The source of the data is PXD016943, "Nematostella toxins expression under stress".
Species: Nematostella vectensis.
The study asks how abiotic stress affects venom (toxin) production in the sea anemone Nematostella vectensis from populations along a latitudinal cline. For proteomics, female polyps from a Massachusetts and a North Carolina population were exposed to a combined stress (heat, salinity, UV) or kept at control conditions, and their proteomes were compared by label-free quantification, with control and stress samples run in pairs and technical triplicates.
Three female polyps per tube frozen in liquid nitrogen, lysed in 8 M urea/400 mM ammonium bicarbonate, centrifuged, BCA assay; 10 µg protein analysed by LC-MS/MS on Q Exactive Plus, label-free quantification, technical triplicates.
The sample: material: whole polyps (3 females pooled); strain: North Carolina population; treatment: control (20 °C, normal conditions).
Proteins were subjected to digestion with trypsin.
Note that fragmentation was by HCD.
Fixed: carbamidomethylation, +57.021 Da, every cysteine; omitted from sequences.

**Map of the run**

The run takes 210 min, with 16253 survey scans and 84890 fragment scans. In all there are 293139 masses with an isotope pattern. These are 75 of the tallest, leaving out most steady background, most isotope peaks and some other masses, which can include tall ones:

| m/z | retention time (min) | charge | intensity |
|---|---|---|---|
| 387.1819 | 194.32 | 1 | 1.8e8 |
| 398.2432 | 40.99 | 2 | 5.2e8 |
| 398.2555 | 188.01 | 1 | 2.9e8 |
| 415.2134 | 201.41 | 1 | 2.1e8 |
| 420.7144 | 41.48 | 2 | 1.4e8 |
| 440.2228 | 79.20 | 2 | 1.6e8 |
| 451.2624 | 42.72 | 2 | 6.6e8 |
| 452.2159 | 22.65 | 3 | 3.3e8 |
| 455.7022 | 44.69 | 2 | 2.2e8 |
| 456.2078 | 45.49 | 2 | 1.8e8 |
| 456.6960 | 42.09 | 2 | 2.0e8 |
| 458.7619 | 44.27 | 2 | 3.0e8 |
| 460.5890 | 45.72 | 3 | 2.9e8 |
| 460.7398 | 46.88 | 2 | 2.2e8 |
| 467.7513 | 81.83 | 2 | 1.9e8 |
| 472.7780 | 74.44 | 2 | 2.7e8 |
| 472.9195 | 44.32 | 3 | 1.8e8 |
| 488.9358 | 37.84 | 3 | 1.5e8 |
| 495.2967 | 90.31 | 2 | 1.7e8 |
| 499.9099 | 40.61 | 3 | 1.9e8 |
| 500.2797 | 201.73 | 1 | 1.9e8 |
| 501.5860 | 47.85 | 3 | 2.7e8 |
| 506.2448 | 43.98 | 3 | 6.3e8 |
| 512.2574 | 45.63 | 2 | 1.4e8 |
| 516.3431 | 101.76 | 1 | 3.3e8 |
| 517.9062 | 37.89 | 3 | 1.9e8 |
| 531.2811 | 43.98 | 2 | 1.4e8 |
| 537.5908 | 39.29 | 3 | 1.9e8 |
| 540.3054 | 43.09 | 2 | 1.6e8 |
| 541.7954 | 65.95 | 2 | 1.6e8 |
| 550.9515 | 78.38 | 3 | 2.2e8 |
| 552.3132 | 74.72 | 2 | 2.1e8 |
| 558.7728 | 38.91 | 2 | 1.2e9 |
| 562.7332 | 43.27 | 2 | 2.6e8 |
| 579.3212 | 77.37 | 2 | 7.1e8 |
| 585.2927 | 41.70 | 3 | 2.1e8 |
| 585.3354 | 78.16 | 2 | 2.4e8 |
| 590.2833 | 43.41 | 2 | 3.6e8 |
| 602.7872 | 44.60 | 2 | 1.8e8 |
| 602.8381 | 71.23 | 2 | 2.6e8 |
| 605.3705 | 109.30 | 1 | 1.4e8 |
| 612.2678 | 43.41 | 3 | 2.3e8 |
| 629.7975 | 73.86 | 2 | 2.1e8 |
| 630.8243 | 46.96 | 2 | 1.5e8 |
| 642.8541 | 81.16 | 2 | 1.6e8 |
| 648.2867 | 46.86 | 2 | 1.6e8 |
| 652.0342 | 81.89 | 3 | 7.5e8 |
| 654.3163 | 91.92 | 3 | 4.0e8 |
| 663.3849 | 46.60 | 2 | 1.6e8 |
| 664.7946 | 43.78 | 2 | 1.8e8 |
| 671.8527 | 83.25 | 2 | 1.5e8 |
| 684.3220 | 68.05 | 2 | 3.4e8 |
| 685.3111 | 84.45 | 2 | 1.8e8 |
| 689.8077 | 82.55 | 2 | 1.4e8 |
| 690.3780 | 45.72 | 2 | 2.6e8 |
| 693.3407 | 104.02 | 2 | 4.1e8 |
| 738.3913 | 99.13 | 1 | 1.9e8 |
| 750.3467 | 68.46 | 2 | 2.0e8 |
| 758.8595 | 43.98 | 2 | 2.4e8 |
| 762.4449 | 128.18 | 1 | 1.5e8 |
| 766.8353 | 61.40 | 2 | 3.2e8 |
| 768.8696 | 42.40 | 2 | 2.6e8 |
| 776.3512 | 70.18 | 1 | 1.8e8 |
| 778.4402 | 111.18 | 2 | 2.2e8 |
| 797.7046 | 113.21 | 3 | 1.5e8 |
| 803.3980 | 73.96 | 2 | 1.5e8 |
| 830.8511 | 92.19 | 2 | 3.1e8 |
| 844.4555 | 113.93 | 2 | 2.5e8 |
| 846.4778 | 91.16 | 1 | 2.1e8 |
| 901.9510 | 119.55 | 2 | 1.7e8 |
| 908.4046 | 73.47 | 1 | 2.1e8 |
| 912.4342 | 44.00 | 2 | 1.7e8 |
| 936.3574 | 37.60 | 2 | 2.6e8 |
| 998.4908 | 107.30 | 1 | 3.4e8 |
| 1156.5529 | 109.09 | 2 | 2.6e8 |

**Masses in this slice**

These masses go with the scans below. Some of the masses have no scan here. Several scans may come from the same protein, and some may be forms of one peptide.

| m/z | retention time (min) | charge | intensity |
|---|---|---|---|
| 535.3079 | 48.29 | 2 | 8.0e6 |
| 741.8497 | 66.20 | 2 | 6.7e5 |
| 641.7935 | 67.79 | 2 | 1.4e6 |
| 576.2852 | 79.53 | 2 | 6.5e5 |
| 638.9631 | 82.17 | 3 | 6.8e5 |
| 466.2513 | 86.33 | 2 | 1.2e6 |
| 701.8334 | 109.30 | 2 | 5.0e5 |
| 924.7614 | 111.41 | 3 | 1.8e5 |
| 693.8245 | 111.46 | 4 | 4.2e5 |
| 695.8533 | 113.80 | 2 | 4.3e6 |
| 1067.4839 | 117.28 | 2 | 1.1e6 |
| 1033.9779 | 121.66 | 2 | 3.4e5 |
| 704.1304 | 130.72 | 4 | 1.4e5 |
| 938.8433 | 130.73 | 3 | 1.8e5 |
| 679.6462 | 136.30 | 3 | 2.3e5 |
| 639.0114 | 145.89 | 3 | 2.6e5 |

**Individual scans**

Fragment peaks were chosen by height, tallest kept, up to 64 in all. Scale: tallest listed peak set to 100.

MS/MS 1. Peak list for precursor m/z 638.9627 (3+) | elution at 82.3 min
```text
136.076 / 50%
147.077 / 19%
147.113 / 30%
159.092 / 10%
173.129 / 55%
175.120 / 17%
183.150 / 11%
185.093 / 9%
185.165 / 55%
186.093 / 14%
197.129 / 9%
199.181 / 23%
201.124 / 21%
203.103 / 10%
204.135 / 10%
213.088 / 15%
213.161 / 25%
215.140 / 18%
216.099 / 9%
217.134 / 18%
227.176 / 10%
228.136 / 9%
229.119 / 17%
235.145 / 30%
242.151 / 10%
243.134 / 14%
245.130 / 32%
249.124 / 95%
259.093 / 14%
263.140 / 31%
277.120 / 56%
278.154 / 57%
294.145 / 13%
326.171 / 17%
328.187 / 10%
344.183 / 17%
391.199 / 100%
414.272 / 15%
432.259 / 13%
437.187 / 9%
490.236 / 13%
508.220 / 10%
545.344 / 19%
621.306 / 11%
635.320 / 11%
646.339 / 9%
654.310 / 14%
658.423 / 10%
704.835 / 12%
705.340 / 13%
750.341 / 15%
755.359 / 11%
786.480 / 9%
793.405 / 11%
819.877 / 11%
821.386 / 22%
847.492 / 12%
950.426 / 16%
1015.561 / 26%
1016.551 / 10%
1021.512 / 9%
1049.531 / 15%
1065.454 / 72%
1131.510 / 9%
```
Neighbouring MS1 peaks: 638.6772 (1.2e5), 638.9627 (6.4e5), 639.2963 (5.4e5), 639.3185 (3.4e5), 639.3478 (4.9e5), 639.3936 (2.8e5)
Peak annotations: 147.113 (y_1), 278.154 (y_2), 490.236 (y_4), 646.339 (y_5), 793.405 (y_6), 1021.512 (y_8), 654.310 (y_11^2), 704.835 (y_12^2), 755.359 (y_13^2), 819.877 (y_14^2), 277.120 (b_2), 249.124 (a_2), 705.340 (y_12^2 isotope)
Assignment: FEETTGNDDLFRPDMK
Conf.: very strong
Also possible: none close
Source protein: PX domain-containing protein (NEMVEDRAFT_v1g220885, A7T1E5)

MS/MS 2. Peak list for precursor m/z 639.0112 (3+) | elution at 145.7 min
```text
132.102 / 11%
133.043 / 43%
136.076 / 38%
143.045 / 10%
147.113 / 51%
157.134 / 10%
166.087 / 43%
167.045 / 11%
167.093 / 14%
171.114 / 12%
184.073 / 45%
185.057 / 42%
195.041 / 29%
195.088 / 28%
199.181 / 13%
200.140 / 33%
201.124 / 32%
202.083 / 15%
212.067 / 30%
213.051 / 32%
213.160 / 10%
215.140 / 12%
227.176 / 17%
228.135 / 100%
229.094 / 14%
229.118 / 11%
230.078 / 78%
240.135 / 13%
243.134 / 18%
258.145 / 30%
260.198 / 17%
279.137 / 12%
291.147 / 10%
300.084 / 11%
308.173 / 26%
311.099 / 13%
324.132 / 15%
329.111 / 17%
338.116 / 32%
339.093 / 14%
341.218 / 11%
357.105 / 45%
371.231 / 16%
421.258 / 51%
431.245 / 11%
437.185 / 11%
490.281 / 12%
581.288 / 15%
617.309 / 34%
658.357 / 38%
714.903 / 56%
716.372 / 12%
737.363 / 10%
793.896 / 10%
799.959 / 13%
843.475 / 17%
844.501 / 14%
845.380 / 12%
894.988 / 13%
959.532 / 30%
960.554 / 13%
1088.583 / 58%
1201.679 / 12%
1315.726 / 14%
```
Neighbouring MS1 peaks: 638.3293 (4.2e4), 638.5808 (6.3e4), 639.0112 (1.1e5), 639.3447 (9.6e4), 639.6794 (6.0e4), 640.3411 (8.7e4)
Peak annotations: 147.113 (y_1), 260.198 (y_2), 844.501 (y_7), 959.532 (y_8), 1088.583 (y_9), 1201.679 (y_10), 1315.726 (y_11), 658.357 (y_11^2), 714.903 (y_12^2), 799.959 (y_14^2), 843.475 (y_15^2), 230.078 (b_2), 212.067 (b_2-H2O), 213.051 (b_2-NH3), 300.084 (b_3-NH3), 357.105 (b_4-NH3), 202.083 (a_2), 240.135 (int. SGL-H2O), 258.145 (int. SGL), 341.218 (int. LLN), 371.231 (int. SGLL)
Assignment: DNSGLLNIEDDLDKLLK
Conf.: very strong
Also possible: none close
Source protein: PX domain-containing protein (NEMVEDRAFT_v1g220885, A7T1E5)

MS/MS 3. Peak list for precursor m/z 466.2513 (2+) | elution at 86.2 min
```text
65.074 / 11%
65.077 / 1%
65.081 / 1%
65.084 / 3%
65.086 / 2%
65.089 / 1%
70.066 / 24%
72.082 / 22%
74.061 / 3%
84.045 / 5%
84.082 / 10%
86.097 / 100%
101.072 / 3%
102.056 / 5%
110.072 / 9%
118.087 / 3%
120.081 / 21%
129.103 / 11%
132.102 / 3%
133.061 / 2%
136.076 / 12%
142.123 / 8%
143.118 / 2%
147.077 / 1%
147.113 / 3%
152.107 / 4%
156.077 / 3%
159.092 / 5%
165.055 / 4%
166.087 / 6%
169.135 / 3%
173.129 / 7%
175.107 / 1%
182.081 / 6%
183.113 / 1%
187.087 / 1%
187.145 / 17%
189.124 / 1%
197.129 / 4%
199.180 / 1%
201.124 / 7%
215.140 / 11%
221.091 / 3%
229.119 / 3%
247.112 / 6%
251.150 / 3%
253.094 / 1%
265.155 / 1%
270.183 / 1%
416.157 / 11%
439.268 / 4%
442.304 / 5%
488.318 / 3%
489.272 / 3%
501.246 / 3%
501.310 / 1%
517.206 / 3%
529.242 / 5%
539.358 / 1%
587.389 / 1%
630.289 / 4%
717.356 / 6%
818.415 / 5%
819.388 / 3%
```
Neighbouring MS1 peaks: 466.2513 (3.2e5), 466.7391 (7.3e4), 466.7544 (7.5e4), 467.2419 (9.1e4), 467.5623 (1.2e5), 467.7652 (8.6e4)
Peak annotations: 132.102 (y_1), 189.124 (y_2), 439.268 (y_4), 717.356 (y_6), 818.415 (y_7), 215.140 (b_2), 630.289 (b_5), 197.129 (b_2-H2O), 187.145 (a_2), 251.150 (int. HI), 253.094 (int. DH), 416.157 (int. YDH), 517.206 (int. TYDH), 529.242 (int. YDHI), 74.061 (imm T), 86.097 (imm L/I), 110.072 (imm H), 136.076 (imm Y)
Assignment: LTYDHIGL
Conf.: moderate
Also possible: none close
Source protein: NIPSNAP domain-containing protein (NEMVEDRAFT_v1g186249, A7S6D8), if the peptide is right

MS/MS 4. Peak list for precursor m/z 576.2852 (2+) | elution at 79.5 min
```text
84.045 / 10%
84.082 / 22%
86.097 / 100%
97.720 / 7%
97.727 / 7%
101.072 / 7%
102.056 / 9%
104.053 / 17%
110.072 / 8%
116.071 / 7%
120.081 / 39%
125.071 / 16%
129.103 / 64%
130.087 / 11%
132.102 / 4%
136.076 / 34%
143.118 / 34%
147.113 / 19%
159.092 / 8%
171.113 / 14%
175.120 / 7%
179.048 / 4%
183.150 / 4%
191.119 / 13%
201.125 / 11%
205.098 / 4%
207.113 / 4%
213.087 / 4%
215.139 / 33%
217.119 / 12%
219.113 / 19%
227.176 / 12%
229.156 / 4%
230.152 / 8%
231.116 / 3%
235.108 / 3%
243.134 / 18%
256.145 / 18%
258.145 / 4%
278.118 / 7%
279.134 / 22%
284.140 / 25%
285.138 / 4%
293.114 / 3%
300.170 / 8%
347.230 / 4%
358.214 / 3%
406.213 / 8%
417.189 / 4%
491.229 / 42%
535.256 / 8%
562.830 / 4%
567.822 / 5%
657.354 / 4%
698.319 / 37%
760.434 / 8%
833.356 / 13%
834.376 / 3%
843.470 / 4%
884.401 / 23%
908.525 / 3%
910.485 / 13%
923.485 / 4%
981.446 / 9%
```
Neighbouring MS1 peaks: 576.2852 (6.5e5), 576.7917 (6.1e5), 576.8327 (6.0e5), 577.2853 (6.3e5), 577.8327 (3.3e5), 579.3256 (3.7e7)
Peak annotations: 147.113 (y_1), 406.213 (y_3), 535.256 (y_4), 698.319 (y_5), 884.401 (y_6), 981.446 (y_7), 491.229 (y_7^2), 171.113 (b_2), 129.103 (y_1-H2O), 130.087 (y_1-NH3), 258.145 (y_2-NH3), 143.118 (a_2), 84.045 (imm E-H2O), 84.082 (imm K-NH3), 101.072 (imm Q), 102.056 (imm E), 104.053 (imm M), 136.076 (imm Y), 159.092 (imm W)
Assignment: AVPWYEMQK
Conf.: very strong
Also possible: none close
Source protein: NIPSNAP domain-containing protein (NEMVEDRAFT_v1g186249, A7S6D8)

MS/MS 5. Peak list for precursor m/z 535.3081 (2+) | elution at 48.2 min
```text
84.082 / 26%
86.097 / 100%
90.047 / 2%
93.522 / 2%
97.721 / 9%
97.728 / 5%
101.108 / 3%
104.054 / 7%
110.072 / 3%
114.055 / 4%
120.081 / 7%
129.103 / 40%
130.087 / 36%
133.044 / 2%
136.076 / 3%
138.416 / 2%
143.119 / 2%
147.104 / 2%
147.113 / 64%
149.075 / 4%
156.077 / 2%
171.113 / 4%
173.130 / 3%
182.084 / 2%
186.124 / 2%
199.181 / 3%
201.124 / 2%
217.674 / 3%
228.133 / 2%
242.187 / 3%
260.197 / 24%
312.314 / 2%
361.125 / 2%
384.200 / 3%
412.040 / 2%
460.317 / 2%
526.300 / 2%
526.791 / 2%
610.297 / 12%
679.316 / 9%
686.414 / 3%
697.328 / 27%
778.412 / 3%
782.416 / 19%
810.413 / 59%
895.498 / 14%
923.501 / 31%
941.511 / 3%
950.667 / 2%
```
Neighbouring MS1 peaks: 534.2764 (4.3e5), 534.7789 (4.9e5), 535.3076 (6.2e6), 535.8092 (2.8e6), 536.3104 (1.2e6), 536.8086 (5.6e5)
Peak annotations: 147.113 (y_1), 260.197 (y_2), 460.317 (y_4), 686.414 (y_6), 114.055 (b_1), 384.200 (b_3), 610.297 (b_5), 697.328 (b_6), 810.413 (b_7), 923.501 (b_8), 129.103 (y_1-H2O), 130.087 (y_1-NH3), 242.187 (y_2-H2O), 679.316 (b_6-H2O), 782.416 (a_7), 895.498 (a_8), 526.300 (p-H2O^2), 526.791 (p-NH3^2), 173.130 (int. SL-CO), 201.124 (int. SL), 84.082 (imm K-NH3), 86.097 (imm L/I), 101.108 (imm K)
Assignment: [Acetyl]-ANRPESLLK
Conf.: very strong
Also possible: none close
Source protein: EF-hand domain-containing protein (NEMVEDRAFT_v1g236565, A7RRJ5)

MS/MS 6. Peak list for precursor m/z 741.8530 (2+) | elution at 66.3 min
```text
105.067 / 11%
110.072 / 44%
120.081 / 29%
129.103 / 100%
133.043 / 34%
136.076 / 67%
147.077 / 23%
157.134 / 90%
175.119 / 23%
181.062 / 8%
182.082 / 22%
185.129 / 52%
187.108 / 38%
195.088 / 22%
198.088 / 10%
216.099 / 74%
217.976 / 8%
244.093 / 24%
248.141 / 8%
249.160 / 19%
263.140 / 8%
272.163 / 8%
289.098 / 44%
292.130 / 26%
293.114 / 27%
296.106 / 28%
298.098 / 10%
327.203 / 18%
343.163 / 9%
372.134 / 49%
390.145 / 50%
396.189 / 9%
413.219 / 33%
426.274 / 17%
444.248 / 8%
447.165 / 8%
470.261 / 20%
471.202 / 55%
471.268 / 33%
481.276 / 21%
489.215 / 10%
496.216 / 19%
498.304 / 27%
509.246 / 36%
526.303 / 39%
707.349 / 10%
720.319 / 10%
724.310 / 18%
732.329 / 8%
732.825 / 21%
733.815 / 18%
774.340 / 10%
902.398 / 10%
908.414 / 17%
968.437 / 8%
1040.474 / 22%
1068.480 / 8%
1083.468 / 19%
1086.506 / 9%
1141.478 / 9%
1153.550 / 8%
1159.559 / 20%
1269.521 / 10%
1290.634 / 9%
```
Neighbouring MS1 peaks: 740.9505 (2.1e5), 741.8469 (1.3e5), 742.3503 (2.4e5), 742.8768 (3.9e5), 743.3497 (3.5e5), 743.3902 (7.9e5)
Peak annotations: 182.082 (y_1), 968.437 (y_7), 1083.468 (y_8), 185.129 (b_2), 272.163 (b_3), 1086.506 (b_9), 292.130 (y_2-H2O), 293.114 (y_2-NH3), 157.134 (a_2), 136.076 (imm Y)
Assignment: ALSQDEKWQSQY
Conf.: moderate
Also possible: none close
Source protein: NIPSNAP domain-containing protein (NEMVEDRAFT_v1g186249, A7S6D8), if the peptide is right

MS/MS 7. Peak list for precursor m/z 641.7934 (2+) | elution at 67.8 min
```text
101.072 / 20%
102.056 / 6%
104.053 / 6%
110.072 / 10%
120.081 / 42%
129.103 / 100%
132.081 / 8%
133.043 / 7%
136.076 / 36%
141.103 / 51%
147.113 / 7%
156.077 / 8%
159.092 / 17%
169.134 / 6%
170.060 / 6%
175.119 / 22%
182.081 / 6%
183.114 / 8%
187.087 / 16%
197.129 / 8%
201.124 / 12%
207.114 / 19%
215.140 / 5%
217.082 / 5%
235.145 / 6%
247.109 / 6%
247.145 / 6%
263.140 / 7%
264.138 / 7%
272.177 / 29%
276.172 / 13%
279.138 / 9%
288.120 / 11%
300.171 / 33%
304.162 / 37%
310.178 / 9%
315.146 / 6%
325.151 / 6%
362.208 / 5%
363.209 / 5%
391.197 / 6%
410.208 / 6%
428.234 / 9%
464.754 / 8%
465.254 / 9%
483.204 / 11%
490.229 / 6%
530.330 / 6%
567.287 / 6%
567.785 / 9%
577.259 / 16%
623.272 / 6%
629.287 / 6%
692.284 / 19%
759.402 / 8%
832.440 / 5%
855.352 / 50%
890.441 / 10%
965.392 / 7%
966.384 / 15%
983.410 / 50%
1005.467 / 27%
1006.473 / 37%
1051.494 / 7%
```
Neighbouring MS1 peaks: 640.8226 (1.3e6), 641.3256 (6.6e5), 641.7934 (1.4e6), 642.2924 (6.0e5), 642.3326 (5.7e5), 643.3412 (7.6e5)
Peak annotations: 175.119 (y_1), 304.162 (y_2), 490.229 (y_4), 577.259 (y_5), 692.284 (y_6), 855.352 (y_7), 983.410 (y_8), 300.171 (b_2), 428.234 (b_3), 965.392 (y_8-H2O), 966.384 (y_8-NH3), 483.204 (y_8-H2O^2), 272.177 (a_2), 101.072 (imm Q), 102.056 (imm E), 136.076 (imm Y), 159.092 (imm W)
Assignment: LWQYDSADER
Conf.: very strong
Also possible: none close
Source protein: NIPSNAP domain-containing protein (NEMVEDRAFT_v1g186249, A7S6D8)

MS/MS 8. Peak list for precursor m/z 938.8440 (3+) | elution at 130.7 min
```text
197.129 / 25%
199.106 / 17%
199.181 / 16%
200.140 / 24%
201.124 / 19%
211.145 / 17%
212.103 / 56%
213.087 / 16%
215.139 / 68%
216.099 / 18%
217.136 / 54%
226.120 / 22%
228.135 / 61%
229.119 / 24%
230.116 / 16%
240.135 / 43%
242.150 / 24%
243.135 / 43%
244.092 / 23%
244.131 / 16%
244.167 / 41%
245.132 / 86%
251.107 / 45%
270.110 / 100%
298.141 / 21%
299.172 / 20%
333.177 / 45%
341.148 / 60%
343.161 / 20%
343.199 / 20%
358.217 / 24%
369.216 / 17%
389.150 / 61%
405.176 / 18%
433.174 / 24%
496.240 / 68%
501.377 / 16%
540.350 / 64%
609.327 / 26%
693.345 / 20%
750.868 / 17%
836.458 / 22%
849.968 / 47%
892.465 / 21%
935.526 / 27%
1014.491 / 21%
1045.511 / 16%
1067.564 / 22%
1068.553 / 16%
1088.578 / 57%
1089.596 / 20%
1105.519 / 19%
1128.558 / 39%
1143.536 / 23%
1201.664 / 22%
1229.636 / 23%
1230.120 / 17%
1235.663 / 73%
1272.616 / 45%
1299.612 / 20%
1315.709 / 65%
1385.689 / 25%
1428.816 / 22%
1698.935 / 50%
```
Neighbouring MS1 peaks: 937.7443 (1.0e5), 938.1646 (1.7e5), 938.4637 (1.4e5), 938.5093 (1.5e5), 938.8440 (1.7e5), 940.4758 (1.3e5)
Peak annotations: 501.377 (y_4), 1088.578 (y_9), 1201.664 (y_10), 1315.709 (y_11), 1428.816 (y_12), 1229.636 (y_22^2), 540.350 (b_5), 1014.491 (b_9), 1128.558 (b_10), 1272.616 (b_12), 1385.689 (b_13), 693.345 (b_13^2), 240.135 (b_2-NH3), 299.172 (int. QVA)
Assignment: KQVAIETEDNSGLLNIEDDLDKLLK selected as M+1
Conf.: strong
Also possible: none close
Source protein: PX domain-containing protein (NEMVEDRAFT_v1g220885, A7T1E5)

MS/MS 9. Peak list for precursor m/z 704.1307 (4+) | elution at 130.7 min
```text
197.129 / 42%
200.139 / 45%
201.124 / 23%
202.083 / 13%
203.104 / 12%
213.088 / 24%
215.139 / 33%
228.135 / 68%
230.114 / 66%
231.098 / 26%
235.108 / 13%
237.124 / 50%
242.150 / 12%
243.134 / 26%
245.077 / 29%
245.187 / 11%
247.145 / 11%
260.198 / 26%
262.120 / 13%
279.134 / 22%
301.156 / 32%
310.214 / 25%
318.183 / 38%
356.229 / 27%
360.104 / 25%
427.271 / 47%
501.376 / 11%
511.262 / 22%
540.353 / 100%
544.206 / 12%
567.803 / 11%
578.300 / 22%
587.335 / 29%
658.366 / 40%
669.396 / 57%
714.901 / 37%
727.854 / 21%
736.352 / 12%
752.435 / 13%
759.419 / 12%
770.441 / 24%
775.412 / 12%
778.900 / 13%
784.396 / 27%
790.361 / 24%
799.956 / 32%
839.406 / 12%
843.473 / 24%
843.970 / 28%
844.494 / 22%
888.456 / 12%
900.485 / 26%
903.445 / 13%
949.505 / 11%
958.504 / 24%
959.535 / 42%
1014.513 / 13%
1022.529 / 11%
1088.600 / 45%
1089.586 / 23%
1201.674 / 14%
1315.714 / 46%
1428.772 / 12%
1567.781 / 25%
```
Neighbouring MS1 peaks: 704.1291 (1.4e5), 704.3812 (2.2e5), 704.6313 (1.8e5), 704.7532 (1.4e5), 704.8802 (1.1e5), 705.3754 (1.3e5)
Compared with scan 2, the neutral mass is about 898.48 Da heavier. Shared peaks include that scan's y_8, y_9, y_10, y_11, y_11^2, y_12^2, y_14^2 and y_15^2.
Peak annotations: 260.198 (y_2), 501.376 (y_4), 959.535 (y_8), 1088.600 (y_9), 1201.674 (y_10), 1315.714 (y_11), 658.366 (y_11^2), 714.901 (y_12^2), 799.956 (y_14^2), 843.473 (y_15^2), 900.485 (y_16^2), 1022.529 (y_18^2), 356.229 (b_3), 427.271 (b_4), 540.353 (b_5), 669.396 (b_6), 770.441 (b_7), 1014.513 (b_9), 949.505 (y_17-NH3^2), 752.435 (b_7-H2O), 360.104 (int. EDD), 843.970 (y_15^2 isotope)
Assignment: KQVAIETEDNSGLLNIEDDLDKLLK
Conf.: very strong
Also possible: none close
Source protein: PX domain-containing protein (NEMVEDRAFT_v1g220885, A7T1E5)

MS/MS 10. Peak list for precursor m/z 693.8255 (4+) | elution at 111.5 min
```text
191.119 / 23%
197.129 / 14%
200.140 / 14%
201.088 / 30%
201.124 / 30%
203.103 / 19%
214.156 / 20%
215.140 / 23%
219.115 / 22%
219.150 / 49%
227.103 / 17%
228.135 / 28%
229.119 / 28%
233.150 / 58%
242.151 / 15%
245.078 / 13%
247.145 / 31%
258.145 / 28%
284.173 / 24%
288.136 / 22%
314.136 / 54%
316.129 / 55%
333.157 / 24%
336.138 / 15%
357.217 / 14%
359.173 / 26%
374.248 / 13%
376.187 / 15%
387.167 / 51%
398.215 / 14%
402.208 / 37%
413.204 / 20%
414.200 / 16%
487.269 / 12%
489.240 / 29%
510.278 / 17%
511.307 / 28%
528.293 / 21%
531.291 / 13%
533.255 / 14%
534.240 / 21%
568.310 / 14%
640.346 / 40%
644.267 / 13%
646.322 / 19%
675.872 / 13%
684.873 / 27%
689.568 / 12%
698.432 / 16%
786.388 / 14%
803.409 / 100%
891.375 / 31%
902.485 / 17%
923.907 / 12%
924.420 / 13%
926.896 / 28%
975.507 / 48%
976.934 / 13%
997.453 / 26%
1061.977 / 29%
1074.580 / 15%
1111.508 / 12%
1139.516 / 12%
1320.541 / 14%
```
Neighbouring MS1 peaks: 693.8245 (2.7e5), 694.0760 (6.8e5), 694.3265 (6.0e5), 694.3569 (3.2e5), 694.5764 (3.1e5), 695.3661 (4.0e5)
Peak annotations: 284.173 (y_2), 398.215 (y_3), 511.307 (y_4), 640.346 (y_5), 803.409 (y_6), 402.208 (y_6^2), 902.485 (y_7), 923.907 (y_16^2), 997.453 (y_17^2), 1061.977 (y_18^2), 1111.508 (y_19^2), 333.157 (b_3), 786.388 (y_6-NH3), 316.129 (b_3-NH3), 387.167 (b_4-NH3), 533.255 (b_5-H2O), 534.240 (b_5-NH3), 891.375 (b_16-H2O^2), 926.896 (b_17-H2O^2), 976.934 (b_18-NH3^2), 689.568 (p-NH3^4), 376.187 (int. FVE)
Assignment: QGFAFVEFDDARDADDAVYELNHK
Conf.: strong
Also possible: none close
Source protein: RRM domain-containing protein (NEMVEDRAFT_v1g85456, A7RL13)

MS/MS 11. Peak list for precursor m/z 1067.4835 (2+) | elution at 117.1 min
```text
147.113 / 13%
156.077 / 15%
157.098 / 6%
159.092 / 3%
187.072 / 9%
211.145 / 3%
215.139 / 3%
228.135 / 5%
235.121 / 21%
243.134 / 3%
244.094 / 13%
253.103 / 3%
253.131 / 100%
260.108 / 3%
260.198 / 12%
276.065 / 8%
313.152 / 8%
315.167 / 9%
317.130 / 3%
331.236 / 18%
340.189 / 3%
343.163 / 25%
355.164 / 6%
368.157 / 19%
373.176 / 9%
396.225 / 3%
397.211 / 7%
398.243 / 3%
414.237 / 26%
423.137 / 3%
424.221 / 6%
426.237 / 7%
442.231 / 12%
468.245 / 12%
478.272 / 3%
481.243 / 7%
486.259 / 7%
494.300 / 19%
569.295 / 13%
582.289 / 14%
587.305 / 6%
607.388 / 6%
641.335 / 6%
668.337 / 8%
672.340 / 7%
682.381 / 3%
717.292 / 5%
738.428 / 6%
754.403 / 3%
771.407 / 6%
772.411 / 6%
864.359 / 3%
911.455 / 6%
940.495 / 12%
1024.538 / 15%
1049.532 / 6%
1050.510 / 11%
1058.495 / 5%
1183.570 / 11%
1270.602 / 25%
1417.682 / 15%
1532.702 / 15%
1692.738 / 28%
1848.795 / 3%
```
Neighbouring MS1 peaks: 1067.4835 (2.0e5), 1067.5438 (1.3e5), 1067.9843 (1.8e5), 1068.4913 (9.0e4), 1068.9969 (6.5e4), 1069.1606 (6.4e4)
Peak annotations: 147.113 (y_1), 260.198 (y_2), 331.236 (y_3), 494.300 (y_4), 607.388 (y_5), 738.428 (y_6), 940.495 (y_8), 1183.570 (y_10), 1270.602 (y_11), 1417.682 (y_12), 1532.702 (y_13), 1692.738 (y_14), 157.098 (b_2), 343.163 (b_4), 442.231 (b_5), 717.292 (b_7), 864.359 (b_8), 424.221 (b_5-H2O), 315.167 (a_4), 414.237 (a_5), 244.094 (int. GEG), 317.130 (int. GVC), 423.137 (int. CDF)
Assignment: VGEGVCDFSNESDMLYALK
Conf.: very strong
Also possible: none close
Source protein: RRM domain-containing protein (NEMVEDRAFT_v1g85456, A7RL13)

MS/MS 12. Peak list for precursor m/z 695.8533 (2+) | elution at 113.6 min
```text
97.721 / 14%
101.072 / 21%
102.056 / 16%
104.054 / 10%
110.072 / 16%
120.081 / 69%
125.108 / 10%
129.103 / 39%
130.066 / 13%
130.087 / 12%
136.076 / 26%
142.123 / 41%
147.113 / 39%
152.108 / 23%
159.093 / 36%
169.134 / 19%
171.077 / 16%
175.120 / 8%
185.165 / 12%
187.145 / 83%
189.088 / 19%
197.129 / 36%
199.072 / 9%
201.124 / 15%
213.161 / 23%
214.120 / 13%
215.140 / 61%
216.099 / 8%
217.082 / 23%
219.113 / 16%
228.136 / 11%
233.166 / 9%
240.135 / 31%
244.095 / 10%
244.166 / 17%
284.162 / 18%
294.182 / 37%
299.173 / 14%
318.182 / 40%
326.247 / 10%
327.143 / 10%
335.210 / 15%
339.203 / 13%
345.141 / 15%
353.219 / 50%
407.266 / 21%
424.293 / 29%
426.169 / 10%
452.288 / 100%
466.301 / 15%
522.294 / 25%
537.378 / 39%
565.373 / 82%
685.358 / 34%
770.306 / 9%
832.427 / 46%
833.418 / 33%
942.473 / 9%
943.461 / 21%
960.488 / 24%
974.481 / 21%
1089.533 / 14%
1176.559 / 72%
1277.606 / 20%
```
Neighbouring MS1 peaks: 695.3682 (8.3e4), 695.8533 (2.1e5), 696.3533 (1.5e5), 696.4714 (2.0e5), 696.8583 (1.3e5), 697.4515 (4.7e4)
Peak annotations: 147.113 (y_1), 294.182 (y_2), 407.266 (y_3), 522.294 (y_4), 685.358 (y_5), 832.427 (y_6), 960.488 (y_7), 1089.533 (y_8), 1176.559 (y_9), 1277.606 (y_10), 215.140 (b_2), 129.103 (y_1-H2O), 130.087 (y_1-NH3), 942.473 (y_7-H2O), 943.461 (y_7-NH3), 197.129 (b_2-H2O), 284.162 (b_3-H2O), 187.145 (a_2), 345.141 (int. SEQ), 426.169 (int. FYD), 101.072 (imm Q), 102.056 (imm E), 120.081 (imm F), 136.076 (imm Y)
Assignment: LTSEQFYDIFK
Conf.: very strong
Also possible: none close
Source protein: EF-hand domain-containing protein (NEMVEDRAFT_v1g236565, A7RRJ5)

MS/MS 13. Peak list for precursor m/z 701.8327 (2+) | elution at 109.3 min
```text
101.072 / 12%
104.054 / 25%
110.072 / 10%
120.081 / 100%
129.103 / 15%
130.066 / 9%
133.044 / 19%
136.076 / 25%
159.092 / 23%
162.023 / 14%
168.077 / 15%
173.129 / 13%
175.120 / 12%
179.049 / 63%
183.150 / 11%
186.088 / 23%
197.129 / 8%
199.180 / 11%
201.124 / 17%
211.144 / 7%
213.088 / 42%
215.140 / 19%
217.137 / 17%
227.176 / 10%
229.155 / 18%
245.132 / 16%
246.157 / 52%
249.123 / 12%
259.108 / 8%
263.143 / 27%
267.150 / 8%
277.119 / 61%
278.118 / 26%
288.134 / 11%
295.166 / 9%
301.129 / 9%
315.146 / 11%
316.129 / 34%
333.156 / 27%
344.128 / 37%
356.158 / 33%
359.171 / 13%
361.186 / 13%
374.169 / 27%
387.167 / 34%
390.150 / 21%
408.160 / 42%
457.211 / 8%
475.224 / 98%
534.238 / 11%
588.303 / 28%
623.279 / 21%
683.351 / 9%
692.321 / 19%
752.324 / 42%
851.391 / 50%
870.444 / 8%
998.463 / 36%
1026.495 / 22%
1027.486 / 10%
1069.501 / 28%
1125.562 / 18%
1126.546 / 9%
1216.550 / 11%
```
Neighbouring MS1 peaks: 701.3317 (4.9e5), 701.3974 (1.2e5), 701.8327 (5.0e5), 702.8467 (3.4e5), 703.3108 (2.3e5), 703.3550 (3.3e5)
Peak annotations: 175.120 (y_1), 246.157 (y_2), 361.186 (y_3), 623.279 (y_5), 752.324 (y_6), 851.391 (y_7), 998.463 (y_8), 1069.501 (y_9), 186.088 (b_2), 333.156 (b_3), 168.077 (b_2-H2O), 315.146 (b_3-H2O), 316.129 (b_3-NH3), 387.167 (b_4-NH3), 534.238 (b_5-NH3), 101.072 (a_1), 692.321 (p-H2O^2), 120.081 (imm F)
Assignment: QGFAFVEFDDAR selected as M+1
Conf.: very strong
Also possible: none close
Source protein: RRM domain-containing protein (NEMVEDRAFT_v1g85456, A7RL13)

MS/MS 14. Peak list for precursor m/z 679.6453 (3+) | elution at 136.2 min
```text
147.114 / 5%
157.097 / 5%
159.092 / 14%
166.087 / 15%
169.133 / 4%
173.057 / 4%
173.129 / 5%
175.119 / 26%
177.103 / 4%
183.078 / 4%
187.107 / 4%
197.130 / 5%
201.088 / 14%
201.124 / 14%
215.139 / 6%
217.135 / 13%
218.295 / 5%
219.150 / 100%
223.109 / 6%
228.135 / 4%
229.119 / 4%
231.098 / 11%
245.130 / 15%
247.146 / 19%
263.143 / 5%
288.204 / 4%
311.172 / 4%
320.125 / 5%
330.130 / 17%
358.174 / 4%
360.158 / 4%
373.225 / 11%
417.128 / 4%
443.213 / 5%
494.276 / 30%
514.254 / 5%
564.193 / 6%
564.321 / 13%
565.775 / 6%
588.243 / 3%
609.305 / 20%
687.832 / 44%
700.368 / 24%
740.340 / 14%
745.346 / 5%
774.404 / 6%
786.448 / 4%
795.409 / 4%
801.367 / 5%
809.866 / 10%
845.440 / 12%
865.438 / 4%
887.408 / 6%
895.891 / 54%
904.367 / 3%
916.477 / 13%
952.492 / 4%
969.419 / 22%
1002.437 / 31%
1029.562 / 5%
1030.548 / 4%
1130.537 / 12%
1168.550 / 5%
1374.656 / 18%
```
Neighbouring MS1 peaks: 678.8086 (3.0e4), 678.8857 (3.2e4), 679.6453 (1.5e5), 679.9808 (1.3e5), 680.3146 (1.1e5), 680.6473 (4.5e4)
Peak annotations: 175.119 (y_1), 494.276 (y_4), 609.305 (y_5), 740.340 (y_6), 887.408 (y_7), 1002.437 (y_8), 1130.537 (y_9), 565.775 (y_9^2), 1374.656 (y_11), 687.832 (y_11^2), 745.346 (y_12^2), 809.866 (y_13^2), 895.891 (y_15^2), 969.419 (y_16^2), 247.146 (b_2), 219.150 (a_2), 173.057 (int. GD), 217.135 (int. PF-CO), 245.130 (int. PF), 320.125 (int. FGD), 360.158 (int. DPF), 373.225 (int. PFK), 417.128 (int. GDED)
Assignment: VFGDEDPFKDFMDTAFR
Conf.: very strong
Also possible: none close
Source protein: J domain-containing protein (NEMVEDRAFT_v1g180478, A7RPE1)

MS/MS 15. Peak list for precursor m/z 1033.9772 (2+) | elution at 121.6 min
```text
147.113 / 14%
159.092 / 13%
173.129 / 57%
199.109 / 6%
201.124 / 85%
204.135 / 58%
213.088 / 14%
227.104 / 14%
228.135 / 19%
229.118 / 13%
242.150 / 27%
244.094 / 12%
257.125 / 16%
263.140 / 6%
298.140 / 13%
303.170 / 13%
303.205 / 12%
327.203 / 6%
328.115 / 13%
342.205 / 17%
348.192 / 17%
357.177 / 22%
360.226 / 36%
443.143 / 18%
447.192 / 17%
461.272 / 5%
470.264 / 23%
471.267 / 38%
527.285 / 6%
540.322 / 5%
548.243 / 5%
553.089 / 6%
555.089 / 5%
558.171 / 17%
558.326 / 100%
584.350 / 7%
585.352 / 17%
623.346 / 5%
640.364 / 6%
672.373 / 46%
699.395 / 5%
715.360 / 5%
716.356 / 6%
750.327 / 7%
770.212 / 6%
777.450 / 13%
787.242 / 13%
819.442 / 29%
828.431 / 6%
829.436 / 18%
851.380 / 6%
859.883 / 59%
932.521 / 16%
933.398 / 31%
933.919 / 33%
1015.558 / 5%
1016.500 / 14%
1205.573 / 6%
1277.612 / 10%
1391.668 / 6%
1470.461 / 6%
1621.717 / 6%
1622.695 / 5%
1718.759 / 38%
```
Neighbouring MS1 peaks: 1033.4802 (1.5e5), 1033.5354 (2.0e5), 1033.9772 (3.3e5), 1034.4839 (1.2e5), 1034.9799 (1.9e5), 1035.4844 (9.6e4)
Peak annotations: 147.113 (y_1), 204.135 (y_2), 303.205 (y_3), 360.226 (y_4), 461.272 (y_5), 558.326 (y_6), 672.373 (y_7), 819.442 (y_8), 932.521 (y_9), 1391.668 (y_13), 1621.717 (y_15), 1718.759 (y_16), 859.883 (y_16^2), 201.124 (b_2), 348.192 (b_3), 540.322 (y_6-H2O), 851.380 (y_16-NH3^2), 173.129 (a_2), 199.109 (int. PT), 213.088 (int. PD), 229.118 (int. DL), 328.115 (int. PDD), 443.143 (int. PDDD), 558.171 (int. PDDDD)
Assignment: SLFPDDDDNDLFNPTGVGK selected as M+1
Conf.: very strong
Also possible: none close
Source protein: PX domain-containing protein (NEMVEDRAFT_v1g220885, A7T1E5)

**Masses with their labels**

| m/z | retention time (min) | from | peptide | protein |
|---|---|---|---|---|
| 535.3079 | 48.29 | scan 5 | [Acetyl]-ANRPESLLK | EF-hand domain-containing protein (A7RRJ5) |
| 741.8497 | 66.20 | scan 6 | ALSQDEKWQSQY (uncertain) | NIPSNAP domain-containing protein (A7S6D8), if the peptide is right |
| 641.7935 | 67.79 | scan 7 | LWQYDSADER | NIPSNAP domain-containing protein (A7S6D8) |
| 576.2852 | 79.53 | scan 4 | AVPWYEMQK | NIPSNAP domain-containing protein (A7S6D8) |
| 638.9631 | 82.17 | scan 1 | FEETTGNDDLFRPDMK | PX domain-containing protein (A7T1E5) |
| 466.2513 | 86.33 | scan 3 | LTYDHIGL (uncertain) | NIPSNAP domain-containing protein (A7S6D8), if the peptide is right |
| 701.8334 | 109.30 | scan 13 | QGFAFVEFDDAR selected as M+1 | RRM domain-containing protein (A7RL13) |
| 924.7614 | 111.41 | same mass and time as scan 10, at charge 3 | QGFAFVEFDDARDADDAVYELNHK | RRM domain-containing protein (A7RL13) |
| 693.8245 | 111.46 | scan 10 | QGFAFVEFDDARDADDAVYELNHK | RRM domain-containing protein (A7RL13) |
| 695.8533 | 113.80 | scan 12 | LTSEQFYDIFK | EF-hand domain-containing protein (A7RRJ5) |
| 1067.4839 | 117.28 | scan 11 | VGEGVCDFSNESDMLYALK | RRM domain-containing protein (A7RL13) |
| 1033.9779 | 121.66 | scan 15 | SLFPDDDDNDLFNPTGVGK selected as M+1 | PX domain-containing protein (A7T1E5) |
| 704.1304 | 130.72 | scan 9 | KQVAIETEDNSGLLNIEDDLDKLLK | PX domain-containing protein (A7T1E5) |
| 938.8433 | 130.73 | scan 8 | KQVAIETEDNSGLLNIEDDLDKLLK selected as M+1 | PX domain-containing protein (A7T1E5) |
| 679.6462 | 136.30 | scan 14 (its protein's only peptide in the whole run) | VFGDEDPFKDFMDTAFR | J domain-containing protein (A7RPE1) (rests on one peptide) |
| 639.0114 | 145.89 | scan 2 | DNSGLLNIEDDLDKLLK | PX domain-containing protein (A7T1E5) |

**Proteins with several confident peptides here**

- Scans 1, 2, 8, 9 and 15: 4 peptides of PX domain-containing protein (NEMVEDRAFT_v1g220885, A7T1E5). These scans cover residues 200-224, 261-276 and 317-335 of its 364 residues.
- Scans 4 and 7: 2 peptides of NIPSNAP domain-containing protein (NEMVEDRAFT_v1g186249, A7S6D8). These scans cover residues 126-134 and 191-200 of its 241 residues. Scans 3 and 6 may belong here too.
- Scans 5 and 12: 2 peptides of EF-hand domain-containing protein (NEMVEDRAFT_v1g236565, A7RRJ5). These scans cover residues 2-10 and 22-32 of its 187 residues.
- Scans 10, 11 and 13: 3 peptides of RRM domain-containing protein (NEMVEDRAFT_v1g85456, A7RL13). These scans cover residues 39-62 and 141-159 of its 185 residues.